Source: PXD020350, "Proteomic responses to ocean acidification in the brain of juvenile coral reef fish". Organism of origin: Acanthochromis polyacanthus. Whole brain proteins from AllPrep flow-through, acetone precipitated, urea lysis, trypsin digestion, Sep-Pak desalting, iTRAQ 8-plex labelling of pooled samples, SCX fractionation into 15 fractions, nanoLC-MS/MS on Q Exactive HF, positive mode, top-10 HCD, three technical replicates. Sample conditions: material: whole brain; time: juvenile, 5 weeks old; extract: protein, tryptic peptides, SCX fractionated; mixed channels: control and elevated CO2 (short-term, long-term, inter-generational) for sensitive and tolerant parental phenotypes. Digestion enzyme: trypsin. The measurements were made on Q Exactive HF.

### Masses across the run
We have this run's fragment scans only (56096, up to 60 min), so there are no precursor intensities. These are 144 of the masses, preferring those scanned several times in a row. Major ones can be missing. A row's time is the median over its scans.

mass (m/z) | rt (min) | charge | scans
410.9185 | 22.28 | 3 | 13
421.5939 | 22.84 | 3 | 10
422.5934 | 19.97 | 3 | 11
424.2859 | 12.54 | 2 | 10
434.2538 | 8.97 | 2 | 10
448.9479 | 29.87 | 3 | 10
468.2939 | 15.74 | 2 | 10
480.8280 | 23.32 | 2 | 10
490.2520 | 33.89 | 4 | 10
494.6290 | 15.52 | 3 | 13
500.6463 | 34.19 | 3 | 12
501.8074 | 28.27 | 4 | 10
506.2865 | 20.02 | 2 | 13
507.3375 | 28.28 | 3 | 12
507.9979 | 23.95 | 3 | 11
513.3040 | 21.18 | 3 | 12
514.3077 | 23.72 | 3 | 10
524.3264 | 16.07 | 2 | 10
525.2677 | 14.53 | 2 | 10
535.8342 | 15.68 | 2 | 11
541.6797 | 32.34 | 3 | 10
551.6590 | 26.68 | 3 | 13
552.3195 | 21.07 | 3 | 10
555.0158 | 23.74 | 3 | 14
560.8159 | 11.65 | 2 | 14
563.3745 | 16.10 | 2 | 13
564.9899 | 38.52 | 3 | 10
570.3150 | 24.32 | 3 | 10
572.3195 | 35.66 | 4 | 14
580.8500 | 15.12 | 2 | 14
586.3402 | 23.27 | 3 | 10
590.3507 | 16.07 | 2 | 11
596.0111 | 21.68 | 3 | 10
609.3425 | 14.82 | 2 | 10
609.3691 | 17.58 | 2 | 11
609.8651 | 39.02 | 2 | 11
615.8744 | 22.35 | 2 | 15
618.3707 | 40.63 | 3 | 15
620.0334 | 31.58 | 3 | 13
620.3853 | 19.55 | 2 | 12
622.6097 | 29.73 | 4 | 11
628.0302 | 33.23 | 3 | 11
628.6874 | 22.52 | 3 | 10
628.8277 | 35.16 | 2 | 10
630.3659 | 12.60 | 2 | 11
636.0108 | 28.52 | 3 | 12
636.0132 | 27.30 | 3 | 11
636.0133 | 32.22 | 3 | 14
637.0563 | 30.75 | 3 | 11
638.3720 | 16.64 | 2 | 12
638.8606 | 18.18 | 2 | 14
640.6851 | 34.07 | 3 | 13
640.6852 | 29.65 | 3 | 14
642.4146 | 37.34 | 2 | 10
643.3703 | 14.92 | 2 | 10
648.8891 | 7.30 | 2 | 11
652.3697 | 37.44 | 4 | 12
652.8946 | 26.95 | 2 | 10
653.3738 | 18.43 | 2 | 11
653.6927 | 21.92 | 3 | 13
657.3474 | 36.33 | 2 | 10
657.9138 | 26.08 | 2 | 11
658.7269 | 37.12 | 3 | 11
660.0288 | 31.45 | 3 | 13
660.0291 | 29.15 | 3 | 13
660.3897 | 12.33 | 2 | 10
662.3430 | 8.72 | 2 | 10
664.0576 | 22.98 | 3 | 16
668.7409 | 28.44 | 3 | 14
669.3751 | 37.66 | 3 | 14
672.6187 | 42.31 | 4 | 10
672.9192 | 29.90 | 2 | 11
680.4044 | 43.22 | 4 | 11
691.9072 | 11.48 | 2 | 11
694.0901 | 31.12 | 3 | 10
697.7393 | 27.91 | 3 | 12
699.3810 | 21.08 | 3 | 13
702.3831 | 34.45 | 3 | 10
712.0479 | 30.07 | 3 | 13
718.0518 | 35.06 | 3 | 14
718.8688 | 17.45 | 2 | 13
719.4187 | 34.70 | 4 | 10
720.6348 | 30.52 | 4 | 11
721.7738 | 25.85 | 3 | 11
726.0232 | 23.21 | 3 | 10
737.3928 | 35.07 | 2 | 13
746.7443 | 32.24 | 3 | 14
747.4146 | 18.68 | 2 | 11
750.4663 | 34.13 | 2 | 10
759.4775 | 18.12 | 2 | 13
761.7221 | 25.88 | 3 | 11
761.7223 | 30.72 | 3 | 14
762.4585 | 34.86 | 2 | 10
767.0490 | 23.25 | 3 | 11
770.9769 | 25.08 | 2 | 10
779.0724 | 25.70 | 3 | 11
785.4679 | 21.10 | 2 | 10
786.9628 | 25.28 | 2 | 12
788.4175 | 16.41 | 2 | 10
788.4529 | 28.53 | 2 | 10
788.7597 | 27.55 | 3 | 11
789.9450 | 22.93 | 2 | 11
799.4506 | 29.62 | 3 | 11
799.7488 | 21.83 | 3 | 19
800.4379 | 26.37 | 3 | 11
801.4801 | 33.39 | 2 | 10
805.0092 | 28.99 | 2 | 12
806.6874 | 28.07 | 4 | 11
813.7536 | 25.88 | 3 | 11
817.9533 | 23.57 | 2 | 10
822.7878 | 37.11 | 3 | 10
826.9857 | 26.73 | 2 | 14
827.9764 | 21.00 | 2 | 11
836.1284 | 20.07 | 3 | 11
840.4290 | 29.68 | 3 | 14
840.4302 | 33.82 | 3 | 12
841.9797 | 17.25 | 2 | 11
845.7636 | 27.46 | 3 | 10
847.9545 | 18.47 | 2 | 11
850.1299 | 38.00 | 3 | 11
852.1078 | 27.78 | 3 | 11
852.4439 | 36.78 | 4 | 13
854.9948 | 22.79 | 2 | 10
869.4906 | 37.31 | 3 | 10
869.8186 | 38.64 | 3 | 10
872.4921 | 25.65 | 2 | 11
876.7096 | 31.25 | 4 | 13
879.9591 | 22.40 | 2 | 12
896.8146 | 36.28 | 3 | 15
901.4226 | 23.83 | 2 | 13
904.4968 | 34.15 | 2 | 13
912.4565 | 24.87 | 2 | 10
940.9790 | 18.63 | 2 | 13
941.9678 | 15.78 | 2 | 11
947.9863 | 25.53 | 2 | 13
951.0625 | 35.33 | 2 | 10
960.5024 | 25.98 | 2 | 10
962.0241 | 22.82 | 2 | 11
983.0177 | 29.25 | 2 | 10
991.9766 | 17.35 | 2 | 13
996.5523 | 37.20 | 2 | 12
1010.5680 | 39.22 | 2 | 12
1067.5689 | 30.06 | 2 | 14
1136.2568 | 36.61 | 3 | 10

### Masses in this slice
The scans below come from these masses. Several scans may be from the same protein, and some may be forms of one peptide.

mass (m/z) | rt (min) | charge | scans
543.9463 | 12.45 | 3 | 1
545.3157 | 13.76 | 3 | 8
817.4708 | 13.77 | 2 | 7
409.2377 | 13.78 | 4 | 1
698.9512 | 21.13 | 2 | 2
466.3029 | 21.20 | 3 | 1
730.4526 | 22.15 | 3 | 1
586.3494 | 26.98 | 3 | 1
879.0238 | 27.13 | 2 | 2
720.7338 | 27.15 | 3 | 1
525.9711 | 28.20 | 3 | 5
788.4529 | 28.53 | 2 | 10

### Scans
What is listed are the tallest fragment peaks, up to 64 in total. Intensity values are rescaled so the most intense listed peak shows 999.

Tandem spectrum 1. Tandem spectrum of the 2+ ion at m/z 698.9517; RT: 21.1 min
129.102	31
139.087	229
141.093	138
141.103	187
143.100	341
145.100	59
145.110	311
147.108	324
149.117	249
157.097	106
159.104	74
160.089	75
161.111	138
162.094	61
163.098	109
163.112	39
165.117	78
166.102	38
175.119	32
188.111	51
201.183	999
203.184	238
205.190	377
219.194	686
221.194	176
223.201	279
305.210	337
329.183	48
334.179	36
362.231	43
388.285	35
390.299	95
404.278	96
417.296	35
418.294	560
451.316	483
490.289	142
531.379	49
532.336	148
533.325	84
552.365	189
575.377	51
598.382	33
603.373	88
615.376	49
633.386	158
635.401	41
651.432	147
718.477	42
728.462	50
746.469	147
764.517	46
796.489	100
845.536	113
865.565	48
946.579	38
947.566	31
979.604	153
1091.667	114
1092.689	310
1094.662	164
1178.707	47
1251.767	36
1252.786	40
Leading candidate: (itraq8)-INTIVTK(itraq8)
Probability: 0.99
Source protein: H15 domain-containing protein (A0A3Q1GQK3)
Fragment matches:
ion	m/z
intact tag	305.21
internal-NTI	329.18
a1	390.30
b1	418.29
y1	451.32
b2	532.34
y2	552.37
b3-18	615.38
b3	633.39
y3	651.43
a4	718.48
b4-18	728.46
b4	746.47
y4	764.52
b5	845.54
y5	865.57
b6	946.58
y6	979.60

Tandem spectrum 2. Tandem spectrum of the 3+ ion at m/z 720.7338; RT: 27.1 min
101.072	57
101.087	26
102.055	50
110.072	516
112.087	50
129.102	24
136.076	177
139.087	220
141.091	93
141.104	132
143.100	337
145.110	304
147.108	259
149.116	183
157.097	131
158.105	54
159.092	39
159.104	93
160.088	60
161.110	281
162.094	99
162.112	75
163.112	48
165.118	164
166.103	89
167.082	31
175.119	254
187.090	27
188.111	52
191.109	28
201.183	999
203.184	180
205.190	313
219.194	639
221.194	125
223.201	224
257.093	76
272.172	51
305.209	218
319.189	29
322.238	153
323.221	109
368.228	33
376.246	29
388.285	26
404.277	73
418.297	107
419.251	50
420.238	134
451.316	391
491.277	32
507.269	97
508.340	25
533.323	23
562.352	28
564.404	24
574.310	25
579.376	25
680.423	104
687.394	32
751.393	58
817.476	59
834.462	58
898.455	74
Leading candidate: none found

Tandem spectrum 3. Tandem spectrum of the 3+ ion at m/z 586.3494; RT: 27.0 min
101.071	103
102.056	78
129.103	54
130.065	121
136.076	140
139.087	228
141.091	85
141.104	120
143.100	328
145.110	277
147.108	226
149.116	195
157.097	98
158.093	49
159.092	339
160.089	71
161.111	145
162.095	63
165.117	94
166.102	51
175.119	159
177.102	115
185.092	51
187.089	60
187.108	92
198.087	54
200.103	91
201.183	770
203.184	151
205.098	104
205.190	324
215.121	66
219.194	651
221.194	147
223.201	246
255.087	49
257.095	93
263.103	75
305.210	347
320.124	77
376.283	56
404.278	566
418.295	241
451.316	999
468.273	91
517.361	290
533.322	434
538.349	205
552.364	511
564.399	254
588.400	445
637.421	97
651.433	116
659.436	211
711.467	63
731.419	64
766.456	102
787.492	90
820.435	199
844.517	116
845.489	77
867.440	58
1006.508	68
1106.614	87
Leading candidate: (itraq8)-VLAAQGFDVTK(itraq8)
Probability: 0.99
Source protein: H15 domain-containing protein (A0A3Q1GQK3)
Fragment matches:
ion	m/z
Imm-Q	101.07
intact tag	305.21
internal-GFD	320.12
a1	376.28
b1	404.28
y1	451.32
b2	517.36
y2	552.36
b3	588.40
y3	651.43
b4	659.44
y4	766.46
b5	787.49
b6	844.52
b8	1106.61

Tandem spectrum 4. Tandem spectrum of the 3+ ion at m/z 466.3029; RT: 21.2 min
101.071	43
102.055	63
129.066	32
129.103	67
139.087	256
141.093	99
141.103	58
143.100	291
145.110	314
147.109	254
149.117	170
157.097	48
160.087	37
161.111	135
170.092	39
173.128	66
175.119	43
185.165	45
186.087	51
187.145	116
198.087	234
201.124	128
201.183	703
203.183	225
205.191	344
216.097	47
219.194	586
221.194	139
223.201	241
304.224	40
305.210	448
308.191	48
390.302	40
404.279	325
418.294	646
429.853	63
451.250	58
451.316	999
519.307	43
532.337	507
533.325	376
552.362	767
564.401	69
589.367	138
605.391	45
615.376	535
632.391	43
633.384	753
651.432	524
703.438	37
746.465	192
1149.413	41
The same neutral mass as scan 1, at another charge and at about the same time. Recurring here: that scan's b1, b2, b3, b4, y1, y2 and y3.
Leading candidate: (itraq8)-INTIVTK(itraq8)
Probability: 0.99
Source protein: H15 domain-containing protein (A0A3Q1GQK3)
Fragment matches:
ion	m/z
internal-VT-28	173.13
internal-NT-18	198.09
internal-VT	201.12
internal-NT	216.10
intact tag	305.21
a1	390.30
b1	418.29
y1	451.32
b2	532.34
y2	552.36
a3	605.39
b3-18	615.38
b3	633.38
y3	651.43
b4	746.47

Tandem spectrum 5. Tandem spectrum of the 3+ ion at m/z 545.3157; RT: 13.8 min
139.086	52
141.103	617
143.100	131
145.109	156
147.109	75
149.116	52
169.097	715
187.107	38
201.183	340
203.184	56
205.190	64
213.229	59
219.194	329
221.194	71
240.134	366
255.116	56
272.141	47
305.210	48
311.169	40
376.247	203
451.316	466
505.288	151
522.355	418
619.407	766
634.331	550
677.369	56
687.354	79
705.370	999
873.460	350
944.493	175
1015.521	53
Leading candidate: (itraq8)-AEEAPAAAPAK(itraq8)
Probability: 0.99
Source protein: H15 domain-containing protein (A0A3Q1GQK3)
Fragment matches:
ion	m/z
internal-AP-28	141.10
internal-AP	169.10
internal-APA	240.13
intact tag	305.21
internal-APAA	311.17
b1	376.25
y1	451.32
b2	505.29
y2	522.36
y3	619.41
b3	634.33
a4	677.37
b4-18	687.35
b4	705.37
b6	873.46
b7	944.49
b8	1015.52

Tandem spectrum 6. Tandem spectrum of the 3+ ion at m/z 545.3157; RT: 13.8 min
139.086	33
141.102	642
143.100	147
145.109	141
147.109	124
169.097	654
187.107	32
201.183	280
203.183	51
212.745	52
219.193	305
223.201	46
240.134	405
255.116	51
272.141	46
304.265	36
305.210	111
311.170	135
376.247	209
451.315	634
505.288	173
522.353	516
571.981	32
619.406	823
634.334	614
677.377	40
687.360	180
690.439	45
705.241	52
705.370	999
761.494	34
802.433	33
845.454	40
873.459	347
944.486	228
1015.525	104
The same precursor as scan 5 and at about the same time. Recurring here: that scan's b3, b4, b6, b7, b8, y1, y2 and y3.
Leading candidate: (itraq8)-AEEAPAAAPAK(itraq8)
Probability: 0.99
Source protein: H15 domain-containing protein (A0A3Q1GQK3)
Fragment matches:
ion	m/z
internal-AP-28	141.10
internal-AP	169.10
internal-APA	240.13
intact tag	305.21
internal-APAA	311.17
b1	376.25
y1	451.32
b2	505.29
y2	522.35
y3	619.41
b3	634.33
a4	677.38
b4-18	687.36
y4	690.44
b4	705.37
y5	761.49
b5	802.43
b6	873.46
b7	944.49
b8	1015.53

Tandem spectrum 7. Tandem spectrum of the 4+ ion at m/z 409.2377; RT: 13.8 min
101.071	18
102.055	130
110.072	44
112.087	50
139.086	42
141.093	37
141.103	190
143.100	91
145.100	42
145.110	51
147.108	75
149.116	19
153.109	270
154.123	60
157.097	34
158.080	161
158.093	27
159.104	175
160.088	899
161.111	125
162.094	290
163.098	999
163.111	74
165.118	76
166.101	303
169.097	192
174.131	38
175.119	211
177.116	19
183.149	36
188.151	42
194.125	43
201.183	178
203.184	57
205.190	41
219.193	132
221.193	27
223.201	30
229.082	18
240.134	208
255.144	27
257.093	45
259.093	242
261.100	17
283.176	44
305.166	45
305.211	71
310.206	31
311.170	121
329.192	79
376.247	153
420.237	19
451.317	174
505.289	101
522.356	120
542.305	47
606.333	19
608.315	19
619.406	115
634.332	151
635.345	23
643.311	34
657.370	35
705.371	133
Same neutral mass as scan 5, at another charge and at about the same time. Recurring here: scan 5's b1, b2, b3, b4, y1, y2 and y3.
Leading candidate: (itraq8)-AEEAPAAAPAK(itraq8)
Probability: 0.90
Source protein: H15 domain-containing protein (A0A3Q1GQK3)
Fragment matches:
ion	m/z
Imm-E	102.06
intact tag	305.21
y3^2	310.21
b1	376.25
y1	451.32
b2	505.29
y2	522.36
a3	606.33
y3	619.41
b3	634.33
b4	705.37

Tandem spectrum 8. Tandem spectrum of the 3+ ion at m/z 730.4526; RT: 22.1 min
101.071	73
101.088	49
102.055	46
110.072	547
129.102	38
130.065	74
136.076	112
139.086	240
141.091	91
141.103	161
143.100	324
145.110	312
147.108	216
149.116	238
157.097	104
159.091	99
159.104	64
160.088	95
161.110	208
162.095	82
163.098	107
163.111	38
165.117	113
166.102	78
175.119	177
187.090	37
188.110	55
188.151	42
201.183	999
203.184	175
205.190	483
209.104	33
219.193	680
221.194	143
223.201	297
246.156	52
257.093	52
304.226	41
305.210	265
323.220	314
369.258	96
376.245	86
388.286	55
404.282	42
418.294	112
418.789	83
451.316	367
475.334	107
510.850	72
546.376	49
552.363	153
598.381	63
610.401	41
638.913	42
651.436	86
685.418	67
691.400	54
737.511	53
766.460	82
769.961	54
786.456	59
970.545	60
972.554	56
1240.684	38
Against scan 3, this peptide measures about 432.31 Da heavier. Shared peaks include that scan's y1, y2, y3 and y4.
Leading candidate: (itraq8)-K(itraq8)VLAAQGFDVTK(itraq8)
Probability: 0.90
Source protein: H15 domain-containing protein (A0A3Q1GQK3)
Fragment matches:
ion	m/z
Imm-Q	101.07
intact tag	305.21
b1^2	369.26
b2^2	418.79
y1	451.32
b3^2	475.33
b4^2	510.85
b5^2	546.38
y2	552.36
b6^2	610.40
b7^2	638.91
y3	651.44
b1	737.51
y4	766.46
b9^2	769.96
y6	970.55
y9	1240.68

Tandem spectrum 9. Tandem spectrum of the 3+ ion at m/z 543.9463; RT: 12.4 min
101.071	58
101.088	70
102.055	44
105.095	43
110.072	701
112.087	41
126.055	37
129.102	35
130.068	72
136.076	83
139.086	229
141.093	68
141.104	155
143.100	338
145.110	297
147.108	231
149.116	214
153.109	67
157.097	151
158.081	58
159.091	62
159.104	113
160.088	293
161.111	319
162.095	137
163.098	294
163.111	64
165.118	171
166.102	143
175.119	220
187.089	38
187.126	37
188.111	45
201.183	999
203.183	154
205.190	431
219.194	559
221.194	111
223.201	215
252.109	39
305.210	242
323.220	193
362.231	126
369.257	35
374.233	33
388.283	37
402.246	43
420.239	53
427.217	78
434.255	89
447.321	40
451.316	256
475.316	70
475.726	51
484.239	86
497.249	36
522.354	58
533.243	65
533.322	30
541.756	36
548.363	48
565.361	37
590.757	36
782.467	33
Leading candidate: none found

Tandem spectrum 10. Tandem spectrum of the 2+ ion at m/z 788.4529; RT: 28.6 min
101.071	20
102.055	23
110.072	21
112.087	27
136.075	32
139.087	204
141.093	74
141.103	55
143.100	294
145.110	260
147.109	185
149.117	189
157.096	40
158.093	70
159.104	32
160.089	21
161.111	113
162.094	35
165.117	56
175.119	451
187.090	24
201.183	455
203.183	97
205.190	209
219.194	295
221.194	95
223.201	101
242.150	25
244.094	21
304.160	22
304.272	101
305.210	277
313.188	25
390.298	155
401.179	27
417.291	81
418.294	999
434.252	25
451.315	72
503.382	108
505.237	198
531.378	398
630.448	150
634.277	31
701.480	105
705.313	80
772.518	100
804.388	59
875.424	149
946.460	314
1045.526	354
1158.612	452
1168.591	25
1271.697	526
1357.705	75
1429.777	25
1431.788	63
Leading candidate: (itraq8)-LIVAAVAESNER
Probability: 0.99
Source protein: H15 domain-containing protein (A0A3Q1GQK3)
Fragment matches:
ion	m/z
Imm-E	102.06
Imm-R-17	112.09
y1-17	158.09
y1	175.12
internal-VAA	242.15
internal-NE	244.09
y2	304.16
intact tag	305.21
internal-AAVA	313.19
a1	390.30
y3-17	401.18
b1	418.29
a2	503.38
y4	505.24
b2	531.38
b3	630.45
y5	634.28
b4	701.48
y6	705.31
b5	772.52
y7	804.39
y8	875.42
y9	946.46
y10	1045.53
y11	1158.61

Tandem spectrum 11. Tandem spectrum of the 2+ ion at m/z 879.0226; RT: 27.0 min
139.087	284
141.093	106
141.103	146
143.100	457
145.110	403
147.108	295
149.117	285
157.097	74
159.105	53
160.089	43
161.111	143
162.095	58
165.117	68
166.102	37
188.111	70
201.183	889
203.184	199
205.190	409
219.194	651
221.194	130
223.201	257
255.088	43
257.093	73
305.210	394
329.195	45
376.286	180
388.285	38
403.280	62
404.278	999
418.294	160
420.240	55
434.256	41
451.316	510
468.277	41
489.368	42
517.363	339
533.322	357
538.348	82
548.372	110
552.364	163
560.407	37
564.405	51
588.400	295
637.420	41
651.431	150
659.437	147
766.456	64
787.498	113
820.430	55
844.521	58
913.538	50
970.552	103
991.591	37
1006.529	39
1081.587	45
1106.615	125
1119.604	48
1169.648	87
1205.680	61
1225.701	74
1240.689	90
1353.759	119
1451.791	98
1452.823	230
Same neutral mass as scan 3, at another charge and at about the same time. Shared peaks include scan 3's b4, b5, b6, b8, y1, y2, y3 and y4.
Leading candidate: (itraq8)-VLAAQGFDVTK(itraq8)
Probability: 0.99
Source protein: H15 domain-containing protein (A0A3Q1GQK3)
Fragment matches:
ion	m/z
intact tag	305.21
a1	376.29
b1	404.28
y1	451.32
a2	489.37
b2	517.36
y2	552.36
a3	560.41
b3	588.40
y3	651.43
b4	659.44
y4	766.46
b5	787.50
b6	844.52
y5	913.54
y6	970.55
b7	991.59
y7-17	1081.59
b8	1106.62
y8	1169.65
b9	1205.68
y9	1240.69
y10	1353.76

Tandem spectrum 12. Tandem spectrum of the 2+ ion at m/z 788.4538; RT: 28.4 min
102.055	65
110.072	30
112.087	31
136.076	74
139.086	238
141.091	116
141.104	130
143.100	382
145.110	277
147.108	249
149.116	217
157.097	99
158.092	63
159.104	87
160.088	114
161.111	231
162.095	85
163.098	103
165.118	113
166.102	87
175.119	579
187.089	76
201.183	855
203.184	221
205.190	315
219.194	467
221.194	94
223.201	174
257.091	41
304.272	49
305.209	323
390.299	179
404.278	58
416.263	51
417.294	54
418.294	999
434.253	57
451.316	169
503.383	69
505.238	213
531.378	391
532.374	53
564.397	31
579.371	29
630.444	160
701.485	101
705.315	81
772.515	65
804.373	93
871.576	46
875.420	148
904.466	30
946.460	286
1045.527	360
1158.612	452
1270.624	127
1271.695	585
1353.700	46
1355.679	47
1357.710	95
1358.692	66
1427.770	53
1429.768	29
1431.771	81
The same precursor as scan 10 and at about the same time. Recurring here: scan 10's y1, y4, y6, y7, y8, y9, y10 and y11.
Leading candidate: (itraq8)-LIVAAVAESNER
Probability: 0.99
Source protein: H15 domain-containing protein (A0A3Q1GQK3)
Fragment matches:
ion	m/z
Imm-E	102.06
Imm-R-17	112.09
y1-17	158.09
y1	175.12
intact tag	305.21
a1	390.30
b1	418.29
a2	503.38
y4	505.24
b2	531.38
b3	630.44
b4	701.49
y6	705.32
b5	772.52
y7	804.37
b6	871.58
y8	875.42
y9	946.46
y10	1045.53
y11	1158.61

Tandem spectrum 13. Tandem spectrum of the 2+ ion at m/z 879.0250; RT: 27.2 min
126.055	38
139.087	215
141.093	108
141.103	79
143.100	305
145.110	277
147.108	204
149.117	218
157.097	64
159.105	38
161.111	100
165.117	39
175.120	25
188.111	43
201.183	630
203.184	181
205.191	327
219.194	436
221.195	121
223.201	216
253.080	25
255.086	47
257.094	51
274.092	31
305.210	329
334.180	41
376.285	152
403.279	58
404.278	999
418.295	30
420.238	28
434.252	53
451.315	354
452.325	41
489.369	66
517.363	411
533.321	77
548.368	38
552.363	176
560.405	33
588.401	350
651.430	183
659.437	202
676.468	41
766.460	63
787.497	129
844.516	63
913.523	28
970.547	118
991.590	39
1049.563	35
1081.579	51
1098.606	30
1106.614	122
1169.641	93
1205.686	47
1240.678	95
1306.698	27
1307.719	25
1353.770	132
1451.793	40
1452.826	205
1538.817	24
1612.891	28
The same precursor as scan 11 and at about the same time. The peaks in common include that scan's y2, y3, y4, y5, y6, y8, y9 and y10.
Leading candidate: (itraq8)-VLAAQGFDVTK(itraq8)
Probability: 0.99
Source protein: H15 domain-containing protein (A0A3Q1GQK3)
Fragment matches:
ion	m/z
intact tag	305.21
a1	376.29
b1	404.28
y1	451.32
a2	489.37
b2	517.36
y2	552.36
a3	560.41
b3	588.40
y3	651.43
b4	659.44
y4	766.46
b5	787.50
b6	844.52
y5	913.52
y6	970.55
b7	991.59
y7-17	1081.58
y7	1098.61
b8	1106.61
y8	1169.64
b9	1205.69
y9	1240.68
y10	1353.77

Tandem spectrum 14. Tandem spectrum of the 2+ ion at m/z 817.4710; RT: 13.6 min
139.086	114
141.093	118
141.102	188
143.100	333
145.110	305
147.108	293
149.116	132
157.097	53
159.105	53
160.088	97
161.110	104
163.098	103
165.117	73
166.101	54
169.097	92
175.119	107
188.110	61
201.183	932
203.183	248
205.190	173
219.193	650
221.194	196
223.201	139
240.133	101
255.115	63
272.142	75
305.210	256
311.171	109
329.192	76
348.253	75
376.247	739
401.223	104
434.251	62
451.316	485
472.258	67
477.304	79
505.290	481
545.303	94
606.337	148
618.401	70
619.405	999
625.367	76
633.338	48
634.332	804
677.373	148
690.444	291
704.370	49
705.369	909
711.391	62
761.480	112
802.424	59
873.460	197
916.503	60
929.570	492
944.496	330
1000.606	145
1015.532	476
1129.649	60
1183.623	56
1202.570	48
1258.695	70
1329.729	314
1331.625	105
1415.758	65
The same neutral mass as scan 5, in a different charge state and at about the same time. Shared peaks include scan 5's b2, b3, b4, b6, b7, b8, y1 and y3.
Leading candidate: (itraq8)-AEEAPAAAPAK(itraq8)
Probability: 0.99
Source protein: H15 domain-containing protein (A0A3Q1GQK3)
Fragment matches:
ion	m/z
internal-AP-28	141.10
internal-AP	169.10
internal-APA	240.13
intact tag	305.21
internal-APAA	311.17
a1	348.25
b1	376.25
y1	451.32
b2	505.29
a3	606.34
y3	619.41
b3	634.33
a4	677.37
y4	690.44
b4	705.37
y5	761.48
b5	802.42
b6	873.46
a7	916.50
y7	929.57
b7	944.50
y8	1000.61
b8	1015.53
y9	1129.65
b10	1183.62
y10	1258.70

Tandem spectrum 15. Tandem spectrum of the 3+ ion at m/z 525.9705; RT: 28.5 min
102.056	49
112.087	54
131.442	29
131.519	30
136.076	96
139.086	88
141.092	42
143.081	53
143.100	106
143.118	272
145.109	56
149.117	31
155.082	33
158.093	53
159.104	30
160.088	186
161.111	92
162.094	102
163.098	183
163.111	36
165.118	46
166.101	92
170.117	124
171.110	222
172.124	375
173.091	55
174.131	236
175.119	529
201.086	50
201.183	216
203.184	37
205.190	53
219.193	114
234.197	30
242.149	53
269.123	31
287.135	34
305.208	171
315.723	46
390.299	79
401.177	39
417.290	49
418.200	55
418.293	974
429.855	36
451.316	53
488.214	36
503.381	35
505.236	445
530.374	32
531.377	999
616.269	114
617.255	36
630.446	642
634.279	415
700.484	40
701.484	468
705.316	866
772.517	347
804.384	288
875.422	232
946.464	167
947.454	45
Same neutral mass as scan 10, in a different charge state and at about the same time. The peaks in common include that scan's b5, y1, y4, y5, y6, y7, y8 and y9.
Leading candidate: (itraq8)-LIVAAVAESNER
Probability: 0.99
Source protein: H15 domain-containing protein (A0A3Q1GQK3)
Fragment matches:
ion	m/z
Imm-E	102.06
Imm-R-17	112.09
internal-AA	143.08
y1-17	158.09
internal-AE-28	173.09
y1	175.12
internal-AE	201.09
internal-VAA	242.15
y2-17	287.14
a1	390.30
y3-17	401.18
y3	418.20
b1	418.29
y4-17	488.21
a2	503.38
y4	505.24
b2	531.38
y5-18	616.27
y5-17	617.26
b3	630.45
y5	634.28
b4	701.48
y6	705.32
b5	772.52
y7	804.38
y8	875.42
y9	946.46

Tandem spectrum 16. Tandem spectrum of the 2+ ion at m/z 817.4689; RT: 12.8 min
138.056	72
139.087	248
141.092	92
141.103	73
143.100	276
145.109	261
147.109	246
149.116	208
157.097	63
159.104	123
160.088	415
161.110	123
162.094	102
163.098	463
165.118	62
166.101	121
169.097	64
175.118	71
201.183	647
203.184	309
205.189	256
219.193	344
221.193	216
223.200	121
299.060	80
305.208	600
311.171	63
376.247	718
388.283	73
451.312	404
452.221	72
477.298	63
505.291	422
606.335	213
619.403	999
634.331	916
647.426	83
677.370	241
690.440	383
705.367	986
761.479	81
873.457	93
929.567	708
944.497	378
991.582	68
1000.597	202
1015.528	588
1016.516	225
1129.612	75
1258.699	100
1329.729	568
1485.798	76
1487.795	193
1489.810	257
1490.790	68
Same neutral mass as scan 7, in a different charge state. Shared peaks include that scan's b1, b2, b3, b4, y1 and y3.
Leading candidate: (itraq8)-AEEAPAAAPAK(itraq8)
Probability: 0.99
Source protein: H15 domain-containing protein (A0A3Q1GQK3)
Fragment matches:
ion	m/z
internal-AP	169.10
intact tag	305.21
internal-APAA	311.17
b1	376.25
y1	451.31
a2	477.30
b2	505.29
a3	606.34
y3	619.40
b3	634.33
a4	677.37
y4	690.44
b4	705.37
y5	761.48
b6	873.46
y7	929.57
b7	944.50
y8	1000.60
b8	1015.53
y10	1258.70

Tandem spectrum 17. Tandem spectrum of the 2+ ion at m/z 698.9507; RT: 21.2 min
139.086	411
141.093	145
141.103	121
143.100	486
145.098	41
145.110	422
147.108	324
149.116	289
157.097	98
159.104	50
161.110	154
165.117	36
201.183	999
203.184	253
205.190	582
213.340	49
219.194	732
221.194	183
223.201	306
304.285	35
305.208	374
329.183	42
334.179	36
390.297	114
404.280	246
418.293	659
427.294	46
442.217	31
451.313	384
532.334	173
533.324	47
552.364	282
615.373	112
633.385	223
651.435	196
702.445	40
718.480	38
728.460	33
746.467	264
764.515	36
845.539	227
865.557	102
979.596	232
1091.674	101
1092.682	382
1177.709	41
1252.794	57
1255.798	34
The same neutral mass as scan 4, in a different charge state and at about the same time. The peaks in common include scan 4's b1, b2, b3, b4, y1, y2 and y3.
Leading candidate: (itraq8)-INTIVTK(itraq8)
Probability: 0.99
Source protein: H15 domain-containing protein (A0A3Q1GQK3)
Fragment matches:
ion	m/z
intact tag	305.21
internal-NTI	329.18
a1	390.30
b1	418.29
y1	451.31
b2	532.33
y2	552.36
b3-18	615.37
b3	633.39
y3	651.44
b4-18	728.46
b4	746.47
y4	764.52
b5	845.54
y5	865.56
y6	979.60

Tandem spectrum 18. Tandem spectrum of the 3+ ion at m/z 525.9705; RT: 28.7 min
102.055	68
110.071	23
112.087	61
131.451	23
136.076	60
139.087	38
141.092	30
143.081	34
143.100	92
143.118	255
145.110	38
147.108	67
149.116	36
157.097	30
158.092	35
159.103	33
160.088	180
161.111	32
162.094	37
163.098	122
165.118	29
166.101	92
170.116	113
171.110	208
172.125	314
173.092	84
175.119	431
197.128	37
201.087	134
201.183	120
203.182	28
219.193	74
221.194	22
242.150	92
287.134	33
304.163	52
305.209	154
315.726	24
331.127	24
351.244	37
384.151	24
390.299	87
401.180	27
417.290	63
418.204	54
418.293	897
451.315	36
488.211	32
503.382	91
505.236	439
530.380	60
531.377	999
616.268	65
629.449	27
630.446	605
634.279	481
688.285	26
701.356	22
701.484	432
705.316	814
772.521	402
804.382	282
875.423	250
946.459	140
Same precursor as scan 15 and at about the same time. Shared peaks include scan 15's y1, y3, y4, y5, y6, y7, y8 and y9.
Leading candidate: (itraq8)-LIVAAVAESNER
Probability: 0.99
Source protein: H15 domain-containing protein (A0A3Q1GQK3)
Fragment matches:
ion	m/z
Imm-E	102.06
Imm-R-17	112.09
internal-AA	143.08
y1-17	158.09
internal-AE-28	173.09
y1	175.12
internal-AE	201.09
internal-VAA	242.15
y2-17	287.13
y2	304.16
internal-ESN	331.13
a1	390.30
y3-17	401.18
y3	418.20
b1	418.29
y4-17	488.21
a2	503.38
y4	505.24
b2	531.38
y5-18	616.27
b3	630.45
y5	634.28
y6-17	688.29
b4	701.48
y6	705.32
b5	772.52
y7	804.38
y8	875.42
y9	946.46

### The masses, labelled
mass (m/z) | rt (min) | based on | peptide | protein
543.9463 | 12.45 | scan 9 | not assigned | -
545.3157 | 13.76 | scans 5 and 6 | (itraq8)-AEEAPAAAPAK(itraq8) | H15 domain-containing protein (A0A3Q1GQK3)
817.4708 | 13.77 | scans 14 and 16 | (itraq8)-AEEAPAAAPAK(itraq8) | H15 domain-containing protein (A0A3Q1GQK3)
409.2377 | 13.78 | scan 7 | (itraq8)-AEEAPAAAPAK(itraq8) | H15 domain-containing protein (A0A3Q1GQK3)
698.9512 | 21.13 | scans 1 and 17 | (itraq8)-INTIVTK(itraq8) | H15 domain-containing protein (A0A3Q1GQK3)
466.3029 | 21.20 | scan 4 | (itraq8)-INTIVTK(itraq8) | H15 domain-containing protein (A0A3Q1GQK3)
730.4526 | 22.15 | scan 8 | (itraq8)-K(itraq8)VLAAQGFDVTK(itraq8) | H15 domain-containing protein (A0A3Q1GQK3)
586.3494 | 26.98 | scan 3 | (itraq8)-VLAAQGFDVTK(itraq8) | H15 domain-containing protein (A0A3Q1GQK3)
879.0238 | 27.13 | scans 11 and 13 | (itraq8)-VLAAQGFDVTK(itraq8) | H15 domain-containing protein (A0A3Q1GQK3)
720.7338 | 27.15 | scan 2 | not assigned | -
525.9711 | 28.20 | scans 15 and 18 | (itraq8)-LIVAAVAESNER | H15 domain-containing protein (A0A3Q1GQK3)
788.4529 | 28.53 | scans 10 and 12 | (itraq8)-LIVAAVAESNER | H15 domain-containing protein (A0A3Q1GQK3)

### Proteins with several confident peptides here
- Scans 1, 3, 4, 5, 6, 7, 8, 10, 11, 12, 13, 14, 15, 16, 17 and 18: 5 peptides of H15 domain-containing protein (A0A3Q1GQK3). These scans cover residues 2-12, 35-46, 56-67 and 72-78 of its 158 residues.